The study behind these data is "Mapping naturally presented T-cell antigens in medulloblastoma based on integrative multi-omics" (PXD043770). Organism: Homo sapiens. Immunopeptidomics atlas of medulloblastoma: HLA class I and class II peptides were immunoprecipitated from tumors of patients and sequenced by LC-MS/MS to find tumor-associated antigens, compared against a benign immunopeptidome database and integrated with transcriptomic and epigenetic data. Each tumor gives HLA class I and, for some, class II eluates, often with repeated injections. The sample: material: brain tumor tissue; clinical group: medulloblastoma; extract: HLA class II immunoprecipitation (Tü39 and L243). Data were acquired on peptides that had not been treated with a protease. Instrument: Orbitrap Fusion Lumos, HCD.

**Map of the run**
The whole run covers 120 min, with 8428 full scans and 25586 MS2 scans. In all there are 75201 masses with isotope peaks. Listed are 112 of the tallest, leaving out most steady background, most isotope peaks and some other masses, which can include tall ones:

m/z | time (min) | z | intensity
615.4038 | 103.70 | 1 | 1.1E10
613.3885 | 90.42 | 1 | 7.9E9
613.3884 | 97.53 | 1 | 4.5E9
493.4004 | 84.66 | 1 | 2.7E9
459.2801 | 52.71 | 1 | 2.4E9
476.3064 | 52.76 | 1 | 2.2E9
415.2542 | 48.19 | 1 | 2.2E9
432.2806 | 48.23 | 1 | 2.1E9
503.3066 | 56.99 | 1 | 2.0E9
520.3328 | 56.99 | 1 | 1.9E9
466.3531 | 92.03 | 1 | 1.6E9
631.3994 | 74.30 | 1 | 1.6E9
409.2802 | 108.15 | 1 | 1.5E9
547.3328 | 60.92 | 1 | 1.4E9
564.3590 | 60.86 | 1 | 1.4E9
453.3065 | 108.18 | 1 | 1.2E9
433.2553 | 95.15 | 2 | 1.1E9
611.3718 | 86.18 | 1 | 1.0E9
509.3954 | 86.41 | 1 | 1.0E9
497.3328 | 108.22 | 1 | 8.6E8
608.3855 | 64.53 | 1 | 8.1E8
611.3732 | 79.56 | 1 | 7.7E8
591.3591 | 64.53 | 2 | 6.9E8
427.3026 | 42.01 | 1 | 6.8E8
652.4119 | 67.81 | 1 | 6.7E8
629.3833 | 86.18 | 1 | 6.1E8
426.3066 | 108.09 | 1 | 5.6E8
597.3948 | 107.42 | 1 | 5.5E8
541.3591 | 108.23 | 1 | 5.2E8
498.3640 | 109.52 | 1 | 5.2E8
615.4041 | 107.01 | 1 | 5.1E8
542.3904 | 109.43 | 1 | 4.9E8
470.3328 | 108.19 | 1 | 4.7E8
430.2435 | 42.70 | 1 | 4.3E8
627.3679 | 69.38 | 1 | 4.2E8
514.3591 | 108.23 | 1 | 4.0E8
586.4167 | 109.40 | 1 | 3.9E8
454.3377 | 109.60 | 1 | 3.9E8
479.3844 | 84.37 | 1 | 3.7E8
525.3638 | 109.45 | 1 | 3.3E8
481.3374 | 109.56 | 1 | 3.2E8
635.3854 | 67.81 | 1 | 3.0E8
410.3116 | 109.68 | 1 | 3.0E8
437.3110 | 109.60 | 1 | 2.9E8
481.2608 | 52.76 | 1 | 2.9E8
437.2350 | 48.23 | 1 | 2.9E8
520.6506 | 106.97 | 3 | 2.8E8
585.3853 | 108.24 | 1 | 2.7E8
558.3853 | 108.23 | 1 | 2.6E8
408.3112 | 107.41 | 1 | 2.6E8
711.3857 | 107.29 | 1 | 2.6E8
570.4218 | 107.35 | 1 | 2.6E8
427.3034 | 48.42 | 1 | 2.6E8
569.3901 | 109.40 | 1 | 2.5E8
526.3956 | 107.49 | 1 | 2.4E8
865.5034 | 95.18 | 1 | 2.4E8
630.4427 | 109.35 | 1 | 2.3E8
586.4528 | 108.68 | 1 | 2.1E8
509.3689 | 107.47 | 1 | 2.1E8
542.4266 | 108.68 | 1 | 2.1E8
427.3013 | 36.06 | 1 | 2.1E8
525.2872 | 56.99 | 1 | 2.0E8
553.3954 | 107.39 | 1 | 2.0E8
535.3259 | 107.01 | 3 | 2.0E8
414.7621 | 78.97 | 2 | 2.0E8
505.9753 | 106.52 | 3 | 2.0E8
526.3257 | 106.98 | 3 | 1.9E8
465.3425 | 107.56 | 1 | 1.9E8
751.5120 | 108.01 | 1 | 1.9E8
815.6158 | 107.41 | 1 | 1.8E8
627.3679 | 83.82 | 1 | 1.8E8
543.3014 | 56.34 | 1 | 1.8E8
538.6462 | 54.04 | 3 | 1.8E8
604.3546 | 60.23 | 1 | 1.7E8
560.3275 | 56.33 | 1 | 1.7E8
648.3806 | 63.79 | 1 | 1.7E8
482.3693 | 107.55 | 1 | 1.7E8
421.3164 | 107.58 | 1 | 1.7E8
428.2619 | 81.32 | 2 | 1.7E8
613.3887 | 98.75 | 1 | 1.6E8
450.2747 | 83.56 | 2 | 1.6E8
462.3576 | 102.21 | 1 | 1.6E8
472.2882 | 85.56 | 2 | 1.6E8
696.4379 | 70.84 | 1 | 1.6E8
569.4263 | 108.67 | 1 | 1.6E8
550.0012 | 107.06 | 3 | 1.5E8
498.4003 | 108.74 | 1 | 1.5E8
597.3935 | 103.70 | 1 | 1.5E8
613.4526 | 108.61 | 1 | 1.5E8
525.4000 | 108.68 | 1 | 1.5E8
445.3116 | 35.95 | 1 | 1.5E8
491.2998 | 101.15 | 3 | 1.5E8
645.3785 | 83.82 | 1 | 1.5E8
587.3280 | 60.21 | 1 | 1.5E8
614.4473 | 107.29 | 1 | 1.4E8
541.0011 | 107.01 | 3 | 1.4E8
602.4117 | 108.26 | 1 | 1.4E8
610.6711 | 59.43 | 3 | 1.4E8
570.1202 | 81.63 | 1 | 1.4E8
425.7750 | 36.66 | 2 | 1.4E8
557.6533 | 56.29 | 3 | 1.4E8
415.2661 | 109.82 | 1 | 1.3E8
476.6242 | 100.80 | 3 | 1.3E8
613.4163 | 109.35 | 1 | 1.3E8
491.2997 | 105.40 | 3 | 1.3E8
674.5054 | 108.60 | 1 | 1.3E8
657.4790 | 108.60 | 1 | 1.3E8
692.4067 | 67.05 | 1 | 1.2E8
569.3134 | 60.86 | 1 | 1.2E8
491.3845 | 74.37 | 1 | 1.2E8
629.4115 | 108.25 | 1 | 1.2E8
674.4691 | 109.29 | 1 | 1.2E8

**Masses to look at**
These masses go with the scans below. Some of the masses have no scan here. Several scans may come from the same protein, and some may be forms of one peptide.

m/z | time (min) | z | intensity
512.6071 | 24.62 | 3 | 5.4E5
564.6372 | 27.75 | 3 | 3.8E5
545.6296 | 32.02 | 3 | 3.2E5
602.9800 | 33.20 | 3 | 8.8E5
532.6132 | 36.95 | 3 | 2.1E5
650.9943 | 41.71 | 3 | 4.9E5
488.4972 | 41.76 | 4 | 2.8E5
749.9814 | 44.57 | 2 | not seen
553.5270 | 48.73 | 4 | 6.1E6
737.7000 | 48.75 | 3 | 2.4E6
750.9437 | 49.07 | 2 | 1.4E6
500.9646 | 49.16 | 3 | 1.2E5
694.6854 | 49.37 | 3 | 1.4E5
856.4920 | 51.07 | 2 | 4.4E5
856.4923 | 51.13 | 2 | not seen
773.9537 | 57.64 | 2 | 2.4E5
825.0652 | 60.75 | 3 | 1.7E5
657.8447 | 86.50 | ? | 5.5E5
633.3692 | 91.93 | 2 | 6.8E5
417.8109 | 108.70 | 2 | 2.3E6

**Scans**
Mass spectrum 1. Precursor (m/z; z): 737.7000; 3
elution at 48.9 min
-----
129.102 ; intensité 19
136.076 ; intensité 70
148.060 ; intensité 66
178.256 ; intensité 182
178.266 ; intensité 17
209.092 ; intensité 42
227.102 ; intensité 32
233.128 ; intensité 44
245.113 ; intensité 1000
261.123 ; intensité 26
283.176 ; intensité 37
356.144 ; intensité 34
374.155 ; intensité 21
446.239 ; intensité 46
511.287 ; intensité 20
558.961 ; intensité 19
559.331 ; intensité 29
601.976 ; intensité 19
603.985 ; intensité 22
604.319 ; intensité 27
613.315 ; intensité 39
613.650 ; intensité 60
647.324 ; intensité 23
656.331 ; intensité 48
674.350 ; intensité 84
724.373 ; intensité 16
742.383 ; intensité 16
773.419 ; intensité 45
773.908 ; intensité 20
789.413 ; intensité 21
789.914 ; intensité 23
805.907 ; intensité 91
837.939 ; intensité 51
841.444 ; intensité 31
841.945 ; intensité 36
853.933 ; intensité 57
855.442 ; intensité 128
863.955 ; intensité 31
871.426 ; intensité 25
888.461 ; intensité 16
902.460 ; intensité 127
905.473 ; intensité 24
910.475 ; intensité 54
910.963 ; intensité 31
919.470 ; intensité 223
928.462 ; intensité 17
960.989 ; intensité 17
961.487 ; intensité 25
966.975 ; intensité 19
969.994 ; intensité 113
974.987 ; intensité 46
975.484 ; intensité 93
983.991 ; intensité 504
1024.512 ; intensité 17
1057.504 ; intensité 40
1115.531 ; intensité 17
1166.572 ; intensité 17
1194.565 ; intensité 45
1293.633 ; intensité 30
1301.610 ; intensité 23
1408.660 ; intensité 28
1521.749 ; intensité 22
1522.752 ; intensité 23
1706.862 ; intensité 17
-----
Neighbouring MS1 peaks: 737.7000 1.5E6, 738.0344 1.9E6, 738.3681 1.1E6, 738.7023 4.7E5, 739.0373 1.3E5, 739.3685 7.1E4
Assignment: YPGKIDVHWTRAGEVQEPE
Estimated confidence: secure, 99%
Annotation: 136.08 [imm Y]; 148.06 [y1]; 227.10 [y2-H2O]; 233.13 [a2]; 245.11 [y2]; 261.12 [b2]; 283.18 [PGK internal]; 356.14 [y3-H2O]; 374.16 [y3]; 446.24 [b4]; 511.29 [PGKID internal]; 674.35 [b6]; 773.42 [b7]; 805.91 [b14++]; 855.44 [b15++]; 910.48 [b8]; 910.96 [b16-NH3++]; 919.47 [b16++]; 966.98 [y17-H2O++]; 974.99 [b17-H2O++]; 975.48 [b17-NH3++]; 983.99 [b17++]; 1024.51 [y18++]; 1115.53 [y10]; 1301.61 [y11]

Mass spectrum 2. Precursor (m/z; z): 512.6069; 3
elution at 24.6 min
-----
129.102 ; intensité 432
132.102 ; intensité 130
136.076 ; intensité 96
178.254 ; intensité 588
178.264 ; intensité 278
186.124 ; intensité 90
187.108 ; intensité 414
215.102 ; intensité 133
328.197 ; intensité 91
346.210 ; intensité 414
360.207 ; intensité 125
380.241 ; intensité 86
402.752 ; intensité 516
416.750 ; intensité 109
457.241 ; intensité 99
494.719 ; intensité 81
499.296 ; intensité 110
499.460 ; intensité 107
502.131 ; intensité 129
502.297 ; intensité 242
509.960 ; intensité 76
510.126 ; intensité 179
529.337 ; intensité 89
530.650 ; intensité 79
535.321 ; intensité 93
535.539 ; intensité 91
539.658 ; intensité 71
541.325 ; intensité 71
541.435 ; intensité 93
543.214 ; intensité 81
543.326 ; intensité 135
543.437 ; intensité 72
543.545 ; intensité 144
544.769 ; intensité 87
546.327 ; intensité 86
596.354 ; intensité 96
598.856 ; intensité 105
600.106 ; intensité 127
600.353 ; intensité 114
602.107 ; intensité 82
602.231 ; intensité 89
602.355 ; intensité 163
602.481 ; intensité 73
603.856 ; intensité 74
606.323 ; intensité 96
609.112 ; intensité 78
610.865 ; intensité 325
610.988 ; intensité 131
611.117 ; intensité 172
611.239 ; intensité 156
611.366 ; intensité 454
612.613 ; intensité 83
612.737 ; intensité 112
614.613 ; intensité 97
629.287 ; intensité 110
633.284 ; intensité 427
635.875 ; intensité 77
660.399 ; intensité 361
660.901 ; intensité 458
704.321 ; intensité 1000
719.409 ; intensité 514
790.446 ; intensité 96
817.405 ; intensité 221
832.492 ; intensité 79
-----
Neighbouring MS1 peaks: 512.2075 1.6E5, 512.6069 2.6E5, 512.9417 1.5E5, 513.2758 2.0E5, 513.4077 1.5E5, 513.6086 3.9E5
Assignment: GKKEYLIAGKAEGDG
Estimated confidence: probable, 90%
Annotation: 136.08 [imm Y]; 186.12 [b2]; 328.20 [AGKA internal]; 360.21 [b6++]; 416.75 [b7++]; 606.32 [b5]; 633.28 [y7]; 704.32 [y8]; 719.41 [b6]; 817.41 [y9]; 832.49 [b7]

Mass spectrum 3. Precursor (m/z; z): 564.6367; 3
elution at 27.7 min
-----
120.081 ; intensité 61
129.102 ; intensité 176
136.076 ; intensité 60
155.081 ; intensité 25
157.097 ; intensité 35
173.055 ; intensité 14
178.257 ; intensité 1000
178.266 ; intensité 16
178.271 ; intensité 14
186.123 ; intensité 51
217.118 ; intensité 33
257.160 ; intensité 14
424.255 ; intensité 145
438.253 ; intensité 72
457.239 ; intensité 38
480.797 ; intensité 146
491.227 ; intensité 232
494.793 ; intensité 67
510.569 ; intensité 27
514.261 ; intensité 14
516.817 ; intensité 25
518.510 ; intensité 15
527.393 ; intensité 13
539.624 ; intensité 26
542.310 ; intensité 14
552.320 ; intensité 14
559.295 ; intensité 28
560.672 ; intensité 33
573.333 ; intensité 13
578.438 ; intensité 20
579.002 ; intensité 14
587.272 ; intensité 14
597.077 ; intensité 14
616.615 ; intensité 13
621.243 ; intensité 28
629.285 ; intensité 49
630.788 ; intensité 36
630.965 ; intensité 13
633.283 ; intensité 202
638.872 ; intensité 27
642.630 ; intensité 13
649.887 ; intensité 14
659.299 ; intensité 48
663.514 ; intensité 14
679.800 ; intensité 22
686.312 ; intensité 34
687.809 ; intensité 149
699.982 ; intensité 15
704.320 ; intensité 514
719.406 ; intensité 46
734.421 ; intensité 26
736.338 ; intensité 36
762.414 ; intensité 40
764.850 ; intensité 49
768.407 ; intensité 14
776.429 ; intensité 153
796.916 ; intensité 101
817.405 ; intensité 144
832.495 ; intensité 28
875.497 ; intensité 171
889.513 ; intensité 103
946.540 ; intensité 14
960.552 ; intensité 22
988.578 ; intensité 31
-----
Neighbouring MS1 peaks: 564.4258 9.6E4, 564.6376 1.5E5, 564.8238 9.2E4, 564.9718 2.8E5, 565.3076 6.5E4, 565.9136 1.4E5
Relative to scan 2, the neutral mass is about 156.09 Da heavier. Shared peaks include scan 2's y7, y8 and y9. Shifted by that mass, divided by the ion's charge: that scan's b5 to 762.41 (b7 here), b6 to 875.50 (b8 here), b6++ to 438.25 (b8++ here), b7 to 988.58 (b9 here), b7++ to 494.79 (b9++ here).
Assignment: VGGKKEYLIAGKAEGDG
Estimated confidence: probable, 90%
Annotation: 129.10 [a2]; 136.08 [imm Y]; 157.10 [b2]; 173.06 [y2-H2O]; 186.12 [a3]; 257.16 [AGK internal]; 438.25 [b8++]; 457.24 [y10-NH3++]; 494.79 [b9++]; 633.28 [y7]; 686.31 [y8-H2O]; 704.32 [y8]; 734.42 [a7]; 762.41 [b7]; 768.41 [y15++]; 796.92 [y16++]; 817.41 [y9]; 875.50 [b8]; 988.58 [b9]

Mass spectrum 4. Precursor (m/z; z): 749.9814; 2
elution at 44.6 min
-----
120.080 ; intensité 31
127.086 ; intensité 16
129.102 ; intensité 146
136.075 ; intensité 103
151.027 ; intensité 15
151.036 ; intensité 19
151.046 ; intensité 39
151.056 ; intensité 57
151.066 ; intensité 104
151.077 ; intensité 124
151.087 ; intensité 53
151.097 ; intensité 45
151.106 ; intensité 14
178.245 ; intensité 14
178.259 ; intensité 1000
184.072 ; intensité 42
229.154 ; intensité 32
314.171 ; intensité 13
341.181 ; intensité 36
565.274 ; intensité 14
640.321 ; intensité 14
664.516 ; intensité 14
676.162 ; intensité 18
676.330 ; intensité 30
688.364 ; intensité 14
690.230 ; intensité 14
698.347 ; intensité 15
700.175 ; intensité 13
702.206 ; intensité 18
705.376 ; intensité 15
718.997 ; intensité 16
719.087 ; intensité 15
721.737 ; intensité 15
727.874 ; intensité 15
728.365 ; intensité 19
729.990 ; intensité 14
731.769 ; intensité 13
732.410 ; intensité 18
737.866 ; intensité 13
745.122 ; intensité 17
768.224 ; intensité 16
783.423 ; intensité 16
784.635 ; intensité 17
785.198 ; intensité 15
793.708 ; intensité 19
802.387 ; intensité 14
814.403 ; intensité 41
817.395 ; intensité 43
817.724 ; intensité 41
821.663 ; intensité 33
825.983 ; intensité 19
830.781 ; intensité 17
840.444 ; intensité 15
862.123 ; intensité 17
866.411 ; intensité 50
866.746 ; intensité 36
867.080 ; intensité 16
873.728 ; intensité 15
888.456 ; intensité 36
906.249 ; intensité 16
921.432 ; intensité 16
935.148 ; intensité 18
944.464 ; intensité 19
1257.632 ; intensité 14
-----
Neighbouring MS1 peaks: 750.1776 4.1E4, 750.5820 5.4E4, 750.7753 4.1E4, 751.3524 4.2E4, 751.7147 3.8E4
Assignment: no reliable match

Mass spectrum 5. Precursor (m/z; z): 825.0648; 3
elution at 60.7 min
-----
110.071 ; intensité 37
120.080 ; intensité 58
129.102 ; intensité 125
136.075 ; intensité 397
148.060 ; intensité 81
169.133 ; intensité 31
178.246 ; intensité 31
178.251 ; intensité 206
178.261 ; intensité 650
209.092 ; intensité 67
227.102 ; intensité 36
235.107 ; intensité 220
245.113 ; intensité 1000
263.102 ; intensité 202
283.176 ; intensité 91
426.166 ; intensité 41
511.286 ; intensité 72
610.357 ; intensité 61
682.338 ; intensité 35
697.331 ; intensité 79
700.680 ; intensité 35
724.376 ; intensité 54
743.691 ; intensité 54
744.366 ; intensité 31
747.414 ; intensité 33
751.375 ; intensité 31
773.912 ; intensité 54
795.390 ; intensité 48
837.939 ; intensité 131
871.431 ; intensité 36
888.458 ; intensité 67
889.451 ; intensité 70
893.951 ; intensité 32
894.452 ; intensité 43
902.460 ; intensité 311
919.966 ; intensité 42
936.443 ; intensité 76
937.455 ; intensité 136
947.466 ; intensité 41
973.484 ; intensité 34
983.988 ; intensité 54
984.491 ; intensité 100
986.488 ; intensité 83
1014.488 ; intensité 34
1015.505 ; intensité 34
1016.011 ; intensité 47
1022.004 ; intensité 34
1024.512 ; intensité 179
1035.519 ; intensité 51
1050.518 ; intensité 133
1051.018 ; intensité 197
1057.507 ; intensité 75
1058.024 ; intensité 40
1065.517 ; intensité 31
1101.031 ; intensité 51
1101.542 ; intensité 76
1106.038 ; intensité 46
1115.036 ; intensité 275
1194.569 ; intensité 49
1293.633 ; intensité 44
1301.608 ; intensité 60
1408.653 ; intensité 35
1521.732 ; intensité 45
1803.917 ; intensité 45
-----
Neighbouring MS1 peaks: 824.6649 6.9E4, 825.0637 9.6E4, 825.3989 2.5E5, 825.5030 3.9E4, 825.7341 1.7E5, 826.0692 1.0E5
Compared with scan 1, this peptide measures about 262.09 Da heavier. Shared peaks include scan 1's y1, y2, y11 and y18++. Shifted by that mass, divided by the ion's charge: that scan's b6 to 936.44 (b8 here), b7 to 1035.52 (b9 here), b15++ to 986.49 (b17++ here), b16++ to 1050.52 (b18++ here), b17++ to 1115.04 (b19++ here).
Assignment: DFYPGKIDVHWTRAGEVQEPE
Estimated confidence: secure, 99%
Annotation: 110.07 [imm H]; 120.08 [imm F]; 136.08 [imm Y]; 148.06 [y1]; 227.10 [y2-H2O]; 235.11 [a2]; 245.11 [y2]; 263.10 [b2]; 283.18 [PGK internal]; 426.17 [b3]; 511.29 [PGKID internal]; 610.36 [PGKIDV internal]; 936.44 [b8]; 947.47 [y16++]; 986.49 [b17++]; 1014.49 [y9]; 1015.51 [y18-H2O++]; 1016.01 [y18-H2O++ 13C]; 1024.51 [y18++]; 1035.52 [b9]; 1050.52 [b18++]; 1051.02 [b18++ 13C]; 1106.04 [y19++]; 1115.04 [b19++]; 1301.61 [y11]

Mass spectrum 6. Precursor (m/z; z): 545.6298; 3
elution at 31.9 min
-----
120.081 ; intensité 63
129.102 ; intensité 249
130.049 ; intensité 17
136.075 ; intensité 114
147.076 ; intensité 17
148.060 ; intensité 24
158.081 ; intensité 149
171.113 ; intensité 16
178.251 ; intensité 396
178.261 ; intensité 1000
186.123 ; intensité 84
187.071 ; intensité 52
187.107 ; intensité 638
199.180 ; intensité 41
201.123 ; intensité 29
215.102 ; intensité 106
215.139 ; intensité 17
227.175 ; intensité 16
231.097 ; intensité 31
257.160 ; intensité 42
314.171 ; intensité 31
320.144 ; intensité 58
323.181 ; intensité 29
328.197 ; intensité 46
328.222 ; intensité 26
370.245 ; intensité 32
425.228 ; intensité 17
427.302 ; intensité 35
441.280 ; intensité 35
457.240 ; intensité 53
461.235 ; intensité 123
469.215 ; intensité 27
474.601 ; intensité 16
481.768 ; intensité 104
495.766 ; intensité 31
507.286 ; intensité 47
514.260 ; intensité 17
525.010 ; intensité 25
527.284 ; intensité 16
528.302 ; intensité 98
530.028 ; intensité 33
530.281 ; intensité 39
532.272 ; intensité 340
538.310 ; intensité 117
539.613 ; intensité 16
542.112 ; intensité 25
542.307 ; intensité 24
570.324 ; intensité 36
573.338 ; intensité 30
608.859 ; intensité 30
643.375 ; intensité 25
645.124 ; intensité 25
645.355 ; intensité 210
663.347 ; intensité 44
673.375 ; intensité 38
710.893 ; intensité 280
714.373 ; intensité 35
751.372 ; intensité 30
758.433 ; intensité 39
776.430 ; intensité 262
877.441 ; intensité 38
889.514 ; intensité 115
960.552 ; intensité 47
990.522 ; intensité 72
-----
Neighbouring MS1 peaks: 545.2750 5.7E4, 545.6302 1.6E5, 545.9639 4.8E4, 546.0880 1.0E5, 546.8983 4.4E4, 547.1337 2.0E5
Assignment: DVGGKKEYLIAGKAEG
Estimated confidence: probable, 90%
Annotation: 136.08 [imm Y]; 187.07 [y2-H2O]; 187.11 [a2]; 215.10 [b2]; 257.16 [AGK internal]; 323.18 [y7++]; 328.20 [AGKA internal]; 370.25 [IAGK internal]; 457.24 [b5]; 461.24 [y5]; 495.77 [b9++]; 507.29 [y15+++]; 514.26 [y6-H2O]; 532.27 [y6]; 645.36 [y7]; 673.38 [y13-H2O++]; 710.89 [y14++]; 714.37 [b7]; 758.43 [y8]; 877.44 [b8]; 990.52 [b9]

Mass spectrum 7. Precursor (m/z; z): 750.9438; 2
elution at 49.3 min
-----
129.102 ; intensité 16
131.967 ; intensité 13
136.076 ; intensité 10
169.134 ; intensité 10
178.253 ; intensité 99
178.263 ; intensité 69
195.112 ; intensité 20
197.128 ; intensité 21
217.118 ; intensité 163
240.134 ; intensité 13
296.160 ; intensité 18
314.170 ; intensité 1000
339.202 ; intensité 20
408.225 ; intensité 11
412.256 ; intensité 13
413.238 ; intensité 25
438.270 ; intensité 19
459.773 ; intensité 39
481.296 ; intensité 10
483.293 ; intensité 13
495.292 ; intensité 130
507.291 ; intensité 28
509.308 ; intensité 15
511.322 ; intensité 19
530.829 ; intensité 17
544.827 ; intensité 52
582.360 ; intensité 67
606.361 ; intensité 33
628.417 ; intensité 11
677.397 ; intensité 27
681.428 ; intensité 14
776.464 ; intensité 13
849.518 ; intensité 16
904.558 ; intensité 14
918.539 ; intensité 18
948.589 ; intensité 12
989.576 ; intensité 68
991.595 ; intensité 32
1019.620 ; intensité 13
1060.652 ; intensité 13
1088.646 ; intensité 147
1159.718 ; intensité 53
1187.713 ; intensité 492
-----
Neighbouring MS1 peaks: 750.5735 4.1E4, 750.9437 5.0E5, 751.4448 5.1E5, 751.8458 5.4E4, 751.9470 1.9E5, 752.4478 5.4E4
Assignment: VPSKVAPAPAAVVPPT
Estimated confidence: secure, 99%
Annotation: 169.13 [a2]; 195.11 [PP internal]; 197.13 [b2]; 217.12 [y2]; 240.13 [APA internal]; 296.16 [y3-H2O]; 314.17 [y3]; 339.20 [VAPA internal]; 408.23 [PAPAA internal]; 412.26 [b4]; 413.24 [y4]; 438.27 [PAAVV internal]; 459.77 [b10++]; 483.29 [PSKVA internal]; 495.29 [b11++]; 507.29 [PAPAAV internal]; 511.32 [b5]; 544.83 [b12++]; 582.36 [b6]; 918.54 [b10]; 989.58 [b11]; 1060.65 [a12]; 1088.65 [b12]; 1159.72 [a13]; 1187.71 [b13]

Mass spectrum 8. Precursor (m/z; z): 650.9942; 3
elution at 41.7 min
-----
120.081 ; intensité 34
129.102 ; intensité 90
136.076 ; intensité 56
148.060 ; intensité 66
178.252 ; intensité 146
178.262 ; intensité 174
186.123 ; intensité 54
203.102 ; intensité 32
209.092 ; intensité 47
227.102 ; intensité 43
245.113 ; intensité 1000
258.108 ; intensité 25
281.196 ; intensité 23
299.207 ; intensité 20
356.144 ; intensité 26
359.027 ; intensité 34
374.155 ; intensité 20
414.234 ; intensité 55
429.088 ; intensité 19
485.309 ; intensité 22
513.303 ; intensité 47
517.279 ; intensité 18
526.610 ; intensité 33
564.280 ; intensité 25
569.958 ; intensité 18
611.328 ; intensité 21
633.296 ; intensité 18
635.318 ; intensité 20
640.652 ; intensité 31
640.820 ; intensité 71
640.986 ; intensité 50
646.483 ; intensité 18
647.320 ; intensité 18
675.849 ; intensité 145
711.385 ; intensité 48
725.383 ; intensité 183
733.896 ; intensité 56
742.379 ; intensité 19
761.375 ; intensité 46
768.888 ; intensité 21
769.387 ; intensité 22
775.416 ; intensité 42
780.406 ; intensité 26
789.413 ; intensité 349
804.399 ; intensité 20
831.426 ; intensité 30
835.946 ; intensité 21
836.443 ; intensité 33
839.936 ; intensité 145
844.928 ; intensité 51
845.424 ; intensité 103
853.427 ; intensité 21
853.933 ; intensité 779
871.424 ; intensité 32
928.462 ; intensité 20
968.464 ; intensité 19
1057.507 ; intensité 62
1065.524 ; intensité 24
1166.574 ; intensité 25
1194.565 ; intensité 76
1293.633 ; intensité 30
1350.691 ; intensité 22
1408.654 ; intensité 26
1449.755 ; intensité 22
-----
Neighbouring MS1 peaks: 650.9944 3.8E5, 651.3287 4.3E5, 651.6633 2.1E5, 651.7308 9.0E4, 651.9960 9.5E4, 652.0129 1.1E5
Compared with scan 1, the neutral mass is about 260.12 Da lighter. Recurring here: scan 1's y1, y2 and y3. Shifted by that mass, divided by the ion's charge: scan 1's b4 to 186.12 (b2 here), b6 to 414.23 (b4 here), b7 to 513.30 (b5 here), b14++ to 675.85 (b12++ here), b15++ to 725.38 (b13++ here).
Assignment: GKIDVHWTRAGEVQEPE
Estimated confidence: secure, 99%
Annotation: 148.06 [y1]; 186.12 [b2]; 227.10 [y2-H2O]; 245.11 [y2]; 258.11 [QE internal]; 281.20 [b3-H2O]; 299.21 [b3]; 356.14 [y3-H2O]; 374.16 [y3]; 414.23 [b4]; 485.31 [a5]; 513.30 [b5]; 611.33 [b11++]; 675.85 [b12++]; 725.38 [b13++]; 780.41 [b14-H2O++]; 789.41 [b14++]; 836.44 [b7]; 844.93 [b15-H2O++]; 845.42 [b15-NH3++]; 853.93 [b15++]; 1350.69 [b12]; 1449.76 [b13]

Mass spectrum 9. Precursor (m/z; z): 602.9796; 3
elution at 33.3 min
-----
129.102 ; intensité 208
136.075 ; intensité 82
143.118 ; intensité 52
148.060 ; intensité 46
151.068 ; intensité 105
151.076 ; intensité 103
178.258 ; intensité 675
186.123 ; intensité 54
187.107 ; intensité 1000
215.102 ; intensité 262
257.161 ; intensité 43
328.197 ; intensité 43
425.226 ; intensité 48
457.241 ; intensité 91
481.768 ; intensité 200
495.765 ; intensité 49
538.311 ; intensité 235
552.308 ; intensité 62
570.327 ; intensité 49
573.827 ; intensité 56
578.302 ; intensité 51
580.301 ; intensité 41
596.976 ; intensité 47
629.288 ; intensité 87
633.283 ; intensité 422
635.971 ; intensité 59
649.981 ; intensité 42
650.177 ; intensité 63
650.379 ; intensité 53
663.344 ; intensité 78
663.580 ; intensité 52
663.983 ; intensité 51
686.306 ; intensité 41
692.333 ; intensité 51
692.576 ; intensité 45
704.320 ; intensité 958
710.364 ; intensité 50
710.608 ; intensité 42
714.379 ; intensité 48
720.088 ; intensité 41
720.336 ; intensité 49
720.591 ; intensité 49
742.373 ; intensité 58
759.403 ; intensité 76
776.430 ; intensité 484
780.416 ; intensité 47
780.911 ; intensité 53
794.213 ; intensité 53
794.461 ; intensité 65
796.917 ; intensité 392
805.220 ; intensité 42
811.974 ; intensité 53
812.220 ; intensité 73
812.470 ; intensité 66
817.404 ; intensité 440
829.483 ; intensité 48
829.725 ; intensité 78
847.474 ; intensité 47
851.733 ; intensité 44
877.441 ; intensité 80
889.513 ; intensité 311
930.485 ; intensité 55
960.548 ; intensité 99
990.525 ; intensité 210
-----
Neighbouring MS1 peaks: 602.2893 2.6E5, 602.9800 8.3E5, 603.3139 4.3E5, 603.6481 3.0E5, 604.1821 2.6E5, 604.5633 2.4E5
Against scan 3, this peptide measures about 115.03 Da heavier. The peaks in common include scan 3's y7, y8, y9 and y16++. Moved by the same mass, divided by the ion's charge: scan 3's b7 to 877.44 (b8 here), b8 to 990.53 (b9 here), b8++ to 495.77 (b9++ here), b9++ to 552.31 (b10++ here).
Assignment: DVGGKKEYLIAGKAEGDG
Estimated confidence: probable, 90%
Annotation: 136.08 [imm Y]; 186.12 [GK internal]; 187.11 [a2]; 215.10 [b2]; 257.16 [AGK internal]; 328.20 [AGKA internal]; 457.24 [b5]; 495.77 [b9++]; 552.31 [b10++]; 596.98 [p-H2O+++]; 633.28 [y7]; 686.31 [y8-H2O]; 704.32 [y8]; 714.38 [b7]; 759.40 [y15-H2O++]; 796.92 [y16++]; 817.40 [y9]; 877.44 [b8]; 930.49 [y10]; 990.53 [b9]

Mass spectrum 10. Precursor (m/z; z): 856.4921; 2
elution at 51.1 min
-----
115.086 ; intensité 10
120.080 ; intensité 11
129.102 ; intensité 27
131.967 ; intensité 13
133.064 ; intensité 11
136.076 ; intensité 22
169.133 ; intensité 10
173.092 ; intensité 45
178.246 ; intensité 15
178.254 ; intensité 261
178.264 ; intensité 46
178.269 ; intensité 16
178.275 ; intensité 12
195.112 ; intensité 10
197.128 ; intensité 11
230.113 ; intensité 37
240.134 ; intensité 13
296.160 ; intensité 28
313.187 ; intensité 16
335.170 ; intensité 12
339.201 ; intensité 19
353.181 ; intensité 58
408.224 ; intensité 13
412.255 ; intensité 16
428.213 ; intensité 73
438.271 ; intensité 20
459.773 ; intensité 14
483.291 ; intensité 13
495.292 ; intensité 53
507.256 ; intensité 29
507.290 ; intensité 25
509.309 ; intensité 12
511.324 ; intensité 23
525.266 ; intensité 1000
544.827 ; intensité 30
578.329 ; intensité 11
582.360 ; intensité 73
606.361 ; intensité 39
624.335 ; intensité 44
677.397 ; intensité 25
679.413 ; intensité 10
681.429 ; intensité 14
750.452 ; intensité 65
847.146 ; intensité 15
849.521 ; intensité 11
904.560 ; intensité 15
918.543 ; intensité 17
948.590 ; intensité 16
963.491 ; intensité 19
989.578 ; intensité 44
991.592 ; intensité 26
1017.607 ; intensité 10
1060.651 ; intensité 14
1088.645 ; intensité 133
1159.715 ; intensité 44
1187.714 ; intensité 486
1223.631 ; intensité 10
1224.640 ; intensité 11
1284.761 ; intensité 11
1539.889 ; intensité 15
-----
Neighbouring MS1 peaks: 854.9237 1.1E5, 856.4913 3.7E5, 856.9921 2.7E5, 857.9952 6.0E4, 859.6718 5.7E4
Against scan 7, the neutral mass is about 211.10 Da heavier. Recurring here: scan 7's b6, b10, b10++, b11, b11++, b12, b12++ and b13. Shifted by that mass: scan 7's y2 to 428.21 (y5 here), y3 to 525.27 (y6 here), y4 to 624.34 (y7 here).
Assignment: VPSKVAPAPAAVVPPTGPG
Estimated confidence: secure, 99%
Annotation: 169.13 [a2]; 173.09 [y2]; 195.11 [PP internal]; 197.13 [b2]; 230.11 [y3]; 240.13 [APA internal]; 296.16 [PPT internal]; 313.19 [PSK internal]; 339.20 [VAPA internal]; 353.18 [PPTG internal]; 408.22 [PAPAA internal]; 412.26 [b4]; 428.21 [y5]; 438.27 [PAAVV internal]; 459.77 [b10++]; 483.29 [PSKVA internal]; 495.29 [b11++]; 507.26 [y6-H2O]; 507.29 [PAPAAV internal]; 511.32 [b5]; 525.27 [y6]; 544.83 [b12++]; 582.36 [b6]; 624.34 [y7]; 679.41 [b7]; 750.45 [b8]; 918.54 [b10]; 989.58 [b11]; 1060.65 [a12]; 1088.65 [b12]; 1159.72 [a13]; 1187.71 [b13]; 1284.76 [b14]; 1539.89 [b17]

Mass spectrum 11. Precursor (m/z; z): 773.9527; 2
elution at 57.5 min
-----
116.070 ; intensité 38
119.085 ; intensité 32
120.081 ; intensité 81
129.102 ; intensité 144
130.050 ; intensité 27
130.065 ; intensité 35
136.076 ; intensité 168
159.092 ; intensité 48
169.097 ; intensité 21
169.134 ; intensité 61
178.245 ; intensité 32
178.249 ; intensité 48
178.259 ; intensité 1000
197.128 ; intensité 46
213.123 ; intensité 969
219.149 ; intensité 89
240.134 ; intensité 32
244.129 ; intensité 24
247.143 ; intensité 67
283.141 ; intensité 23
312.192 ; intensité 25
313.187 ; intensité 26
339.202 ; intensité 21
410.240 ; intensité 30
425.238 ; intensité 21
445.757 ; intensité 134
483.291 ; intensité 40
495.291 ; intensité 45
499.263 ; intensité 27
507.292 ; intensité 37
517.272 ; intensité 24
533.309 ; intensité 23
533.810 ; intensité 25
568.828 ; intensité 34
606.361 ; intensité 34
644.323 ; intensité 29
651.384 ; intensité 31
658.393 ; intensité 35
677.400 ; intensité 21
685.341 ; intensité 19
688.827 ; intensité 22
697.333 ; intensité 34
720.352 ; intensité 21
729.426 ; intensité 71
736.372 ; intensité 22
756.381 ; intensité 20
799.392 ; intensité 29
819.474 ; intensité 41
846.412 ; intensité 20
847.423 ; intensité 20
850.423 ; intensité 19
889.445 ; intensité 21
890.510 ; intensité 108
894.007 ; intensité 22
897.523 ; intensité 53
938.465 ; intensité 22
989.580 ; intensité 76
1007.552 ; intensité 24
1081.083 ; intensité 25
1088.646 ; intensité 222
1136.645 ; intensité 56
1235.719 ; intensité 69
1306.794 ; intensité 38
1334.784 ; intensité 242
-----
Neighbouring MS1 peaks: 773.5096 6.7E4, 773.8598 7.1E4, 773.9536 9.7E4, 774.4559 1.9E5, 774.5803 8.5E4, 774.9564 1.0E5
Assignment: FVPSKVAPAPAAVVPP
Estimated confidence: secure, 99%
Annotation: 116.07 [y1]; 120.08 [imm F]; 213.12 [y2]; 219.15 [a2]; 240.13 [APA internal]; 247.14 [b2]; 312.19 [y3]; 313.19 [PSK internal]; 339.20 [VAPA internal]; 483.29 [PSKVA internal]; 507.29 [PAPAAV internal]; 533.31 [b11++]; 533.81 [b11++ 13C]; 568.83 [b12++]; 658.39 [b6]; 729.43 [b7]; 897.52 [b9]; 1136.65 [b12]; 1235.72 [b13]; 1306.79 [a14]; 1334.78 [b14]

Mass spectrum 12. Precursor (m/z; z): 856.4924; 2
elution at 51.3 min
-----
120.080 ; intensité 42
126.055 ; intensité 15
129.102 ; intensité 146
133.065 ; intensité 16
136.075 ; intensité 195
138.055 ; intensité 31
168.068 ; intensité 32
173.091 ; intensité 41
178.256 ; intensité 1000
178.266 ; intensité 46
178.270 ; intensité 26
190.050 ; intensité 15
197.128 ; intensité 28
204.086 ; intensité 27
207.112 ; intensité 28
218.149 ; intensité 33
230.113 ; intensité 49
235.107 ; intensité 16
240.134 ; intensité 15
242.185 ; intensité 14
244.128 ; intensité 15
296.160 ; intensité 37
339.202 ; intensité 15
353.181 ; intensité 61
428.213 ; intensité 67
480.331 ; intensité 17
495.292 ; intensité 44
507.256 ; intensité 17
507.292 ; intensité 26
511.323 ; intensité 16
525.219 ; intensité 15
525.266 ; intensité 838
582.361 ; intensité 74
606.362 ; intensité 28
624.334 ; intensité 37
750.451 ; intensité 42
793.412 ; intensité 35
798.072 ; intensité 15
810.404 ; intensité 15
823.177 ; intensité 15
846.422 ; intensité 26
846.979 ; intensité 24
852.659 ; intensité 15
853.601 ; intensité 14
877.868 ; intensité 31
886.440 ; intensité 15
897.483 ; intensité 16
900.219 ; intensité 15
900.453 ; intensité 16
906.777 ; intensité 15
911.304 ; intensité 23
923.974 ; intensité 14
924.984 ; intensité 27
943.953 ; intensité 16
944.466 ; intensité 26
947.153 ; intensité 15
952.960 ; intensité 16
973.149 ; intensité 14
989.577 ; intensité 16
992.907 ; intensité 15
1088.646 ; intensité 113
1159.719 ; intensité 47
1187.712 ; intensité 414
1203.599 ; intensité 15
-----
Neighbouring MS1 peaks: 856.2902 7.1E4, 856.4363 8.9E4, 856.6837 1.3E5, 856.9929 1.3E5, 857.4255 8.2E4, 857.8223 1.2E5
Same precursor as scan 10 and at about the same time. The peaks in common include that scan's b11++, b12, b13, y2, y3, y5, y6 and y7.
Assignment: VPSKVAPAPAAVVPPTGPG
Estimated confidence: secure, 99%
Annotation: 173.09 [y2]; 197.13 [b2]; 230.11 [y3]; 240.13 [APA internal]; 296.16 [PPT internal]; 339.20 [VAPA internal]; 353.18 [PPTG internal]; 428.21 [y5]; 495.29 [b11++]; 507.26 [y6-H2O]; 507.29 [PAPAAV internal]; 511.32 [b5]; 525.27 [y6]; 582.36 [b6]; 624.33 [y7]; 750.45 [b8]; 989.58 [b11]; 1088.65 [b12]; 1159.72 [a13]; 1187.71 [b13]

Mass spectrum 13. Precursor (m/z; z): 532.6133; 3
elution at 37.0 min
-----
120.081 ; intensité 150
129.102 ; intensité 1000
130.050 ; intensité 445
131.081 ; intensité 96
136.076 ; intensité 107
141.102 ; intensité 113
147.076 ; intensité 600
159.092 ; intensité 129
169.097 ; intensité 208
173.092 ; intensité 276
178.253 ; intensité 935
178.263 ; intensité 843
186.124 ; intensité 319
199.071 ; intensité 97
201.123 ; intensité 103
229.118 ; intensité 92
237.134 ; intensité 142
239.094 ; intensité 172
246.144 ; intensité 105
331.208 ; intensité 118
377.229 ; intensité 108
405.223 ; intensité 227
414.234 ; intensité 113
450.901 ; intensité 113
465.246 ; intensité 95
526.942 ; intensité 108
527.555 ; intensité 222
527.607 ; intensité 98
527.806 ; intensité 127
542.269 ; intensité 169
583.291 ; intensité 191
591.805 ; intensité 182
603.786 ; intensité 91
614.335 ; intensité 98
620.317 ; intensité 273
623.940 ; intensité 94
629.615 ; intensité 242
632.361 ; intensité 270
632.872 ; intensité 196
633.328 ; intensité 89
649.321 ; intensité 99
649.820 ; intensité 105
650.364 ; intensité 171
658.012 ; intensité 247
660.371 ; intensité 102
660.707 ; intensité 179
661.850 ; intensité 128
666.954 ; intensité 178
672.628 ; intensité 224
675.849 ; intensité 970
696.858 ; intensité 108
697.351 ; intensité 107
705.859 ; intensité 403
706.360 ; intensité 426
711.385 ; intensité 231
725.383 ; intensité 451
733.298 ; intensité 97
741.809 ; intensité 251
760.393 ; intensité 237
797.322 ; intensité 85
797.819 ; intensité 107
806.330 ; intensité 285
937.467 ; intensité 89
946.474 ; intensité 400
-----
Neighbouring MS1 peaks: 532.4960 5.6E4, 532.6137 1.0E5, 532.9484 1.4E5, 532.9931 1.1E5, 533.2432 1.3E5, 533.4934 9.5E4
Compared with scan 8, this peptide measures about 355.14 Da lighter. The peaks in common include scan 8's b2, b4, b12++ and b13++.
Assignment: GKIDVHWTRAGEVQ
Estimated confidence: secure, 99%
Annotation: 130.05 [y1-NH3]; 141.10 [b3-H2O++]; 147.08 [y1]; 159.09 [imm W]; 169.10 [b2-NH3]; 186.12 [b2]; 229.12 [y2-NH3]; 237.13 [VH internal]; 246.14 [y2]; 414.23 [b4]; 465.25 [IDVH internal]; 526.94 [p-NH3+++]; 542.27 [y9++]; 583.29 [y10-NH3++]; 591.81 [y10++]; 649.32 [y11++]; 649.82 [y11++ 13C]; 650.36 [b6]; 675.85 [b12++]; 696.86 [y12-H2O++]; 697.35 [y12-NH3++]; 705.86 [y12++]; 706.36 [y12++ 13C]; 725.38 [b13++]; 760.39 [y7]; 946.47 [y8]

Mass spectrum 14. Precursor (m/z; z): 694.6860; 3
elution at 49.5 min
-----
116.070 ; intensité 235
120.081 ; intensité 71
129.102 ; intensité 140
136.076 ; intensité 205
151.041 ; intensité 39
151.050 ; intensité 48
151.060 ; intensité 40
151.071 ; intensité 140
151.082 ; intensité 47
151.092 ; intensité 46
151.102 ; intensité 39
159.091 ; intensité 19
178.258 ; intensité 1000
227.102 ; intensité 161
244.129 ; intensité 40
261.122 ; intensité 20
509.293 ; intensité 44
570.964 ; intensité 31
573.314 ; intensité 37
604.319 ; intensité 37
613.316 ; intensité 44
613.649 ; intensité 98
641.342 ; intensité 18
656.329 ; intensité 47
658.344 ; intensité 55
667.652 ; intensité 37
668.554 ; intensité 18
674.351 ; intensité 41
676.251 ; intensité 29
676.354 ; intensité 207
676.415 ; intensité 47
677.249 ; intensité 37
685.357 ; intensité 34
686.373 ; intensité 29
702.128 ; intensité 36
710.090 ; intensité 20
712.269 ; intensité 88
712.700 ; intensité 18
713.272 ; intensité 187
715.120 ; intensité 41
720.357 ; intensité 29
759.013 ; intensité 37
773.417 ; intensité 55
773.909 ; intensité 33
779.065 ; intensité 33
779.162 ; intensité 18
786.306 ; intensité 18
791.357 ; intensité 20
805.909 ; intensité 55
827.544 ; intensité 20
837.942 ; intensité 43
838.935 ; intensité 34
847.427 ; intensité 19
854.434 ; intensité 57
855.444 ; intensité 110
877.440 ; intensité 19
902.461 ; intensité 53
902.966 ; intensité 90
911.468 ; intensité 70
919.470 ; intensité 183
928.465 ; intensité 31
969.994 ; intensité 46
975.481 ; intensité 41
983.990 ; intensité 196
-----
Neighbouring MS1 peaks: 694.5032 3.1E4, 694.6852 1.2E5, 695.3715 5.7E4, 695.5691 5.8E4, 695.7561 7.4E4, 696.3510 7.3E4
Relative to scan 1, this peptide measures about 129.04 Da lighter. The peaks in common include that scan's b2, b6, b7, b14++, b15++, b16++ and b17++. Shifted by that mass: that scan's y2 to 116.07 (y1 here).
Assignment: YPGKIDVHWTRAGEVQEP
Estimated confidence: probable, 90%
Annotation: 116.07 [y1]; 136.08 [imm Y]; 159.09 [imm W]; 227.10 [y2-H2O]; 261.12 [b2]; 674.35 [b6]; 773.42 [b7]; 805.91 [b14++]; 855.44 [b15++]; 902.46 [y16-H2O++]; 902.97 [y16-H2O++ 13C]; 911.47 [y16++]; 919.47 [b16++]; 975.48 [b17-NH3++]; 983.99 [b17++]

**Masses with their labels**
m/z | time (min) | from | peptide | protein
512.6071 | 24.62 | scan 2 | GKKEYLIAGKAEGDG | TIMP2
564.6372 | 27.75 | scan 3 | VGGKKEYLIAGKAEGDG | TIMP2
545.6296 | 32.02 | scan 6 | DVGGKKEYLIAGKAEG | TIMP2
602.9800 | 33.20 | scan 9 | DVGGKKEYLIAGKAEGDG | TIMP2
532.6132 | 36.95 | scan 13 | GKIDVHWTRAGEVQ | AZGP1
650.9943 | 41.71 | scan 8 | GKIDVHWTRAGEVQEPE | AZGP1
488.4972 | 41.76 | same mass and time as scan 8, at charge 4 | GKIDVHWTRAGEVQEPE | AZGP1
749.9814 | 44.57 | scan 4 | unknown | -
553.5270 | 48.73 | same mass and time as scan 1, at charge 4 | YPGKIDVHWTRAGEVQEPE | AZGP1
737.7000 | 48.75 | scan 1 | YPGKIDVHWTRAGEVQEPE | AZGP1
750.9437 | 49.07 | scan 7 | VPSKVAPAPAAVVPPT | DLAT
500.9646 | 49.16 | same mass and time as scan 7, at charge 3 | VPSKVAPAPAAVVPPT | DLAT
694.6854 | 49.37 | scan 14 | YPGKIDVHWTRAGEVQEP | AZGP1
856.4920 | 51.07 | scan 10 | VPSKVAPAPAAVVPPTGPG | DLAT
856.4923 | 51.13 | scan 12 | VPSKVAPAPAAVVPPTGPG | DLAT
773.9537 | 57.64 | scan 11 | FVPSKVAPAPAAVVPP | DLAT
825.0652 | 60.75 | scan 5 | DFYPGKIDVHWTRAGEVQEPE | AZGP1
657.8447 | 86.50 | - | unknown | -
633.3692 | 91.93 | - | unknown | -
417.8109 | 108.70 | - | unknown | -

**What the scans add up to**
- Scans 1, 5, 8, 13 and 14: 5 peptides of Zinc-alpha-2-glycoprotein (AZGP1, P25311). These scans cover residues 229-249 of its 298 residues.
- Scans 2, 3, 6 and 9: 4 peptides of Metalloproteinase inhibitor 2 (TIMP2, P16035). These scans cover residues 103-120 of its 220 residues.
- Scans 7, 10, 11 and 12: 3 peptides of Dihydrolipoyllysine-residue acetyltransferase component of pyruvate dehydrogenase complex, mitochondrial (DLAT, P10515). These scans cover residues 392-411 of its 647 residues.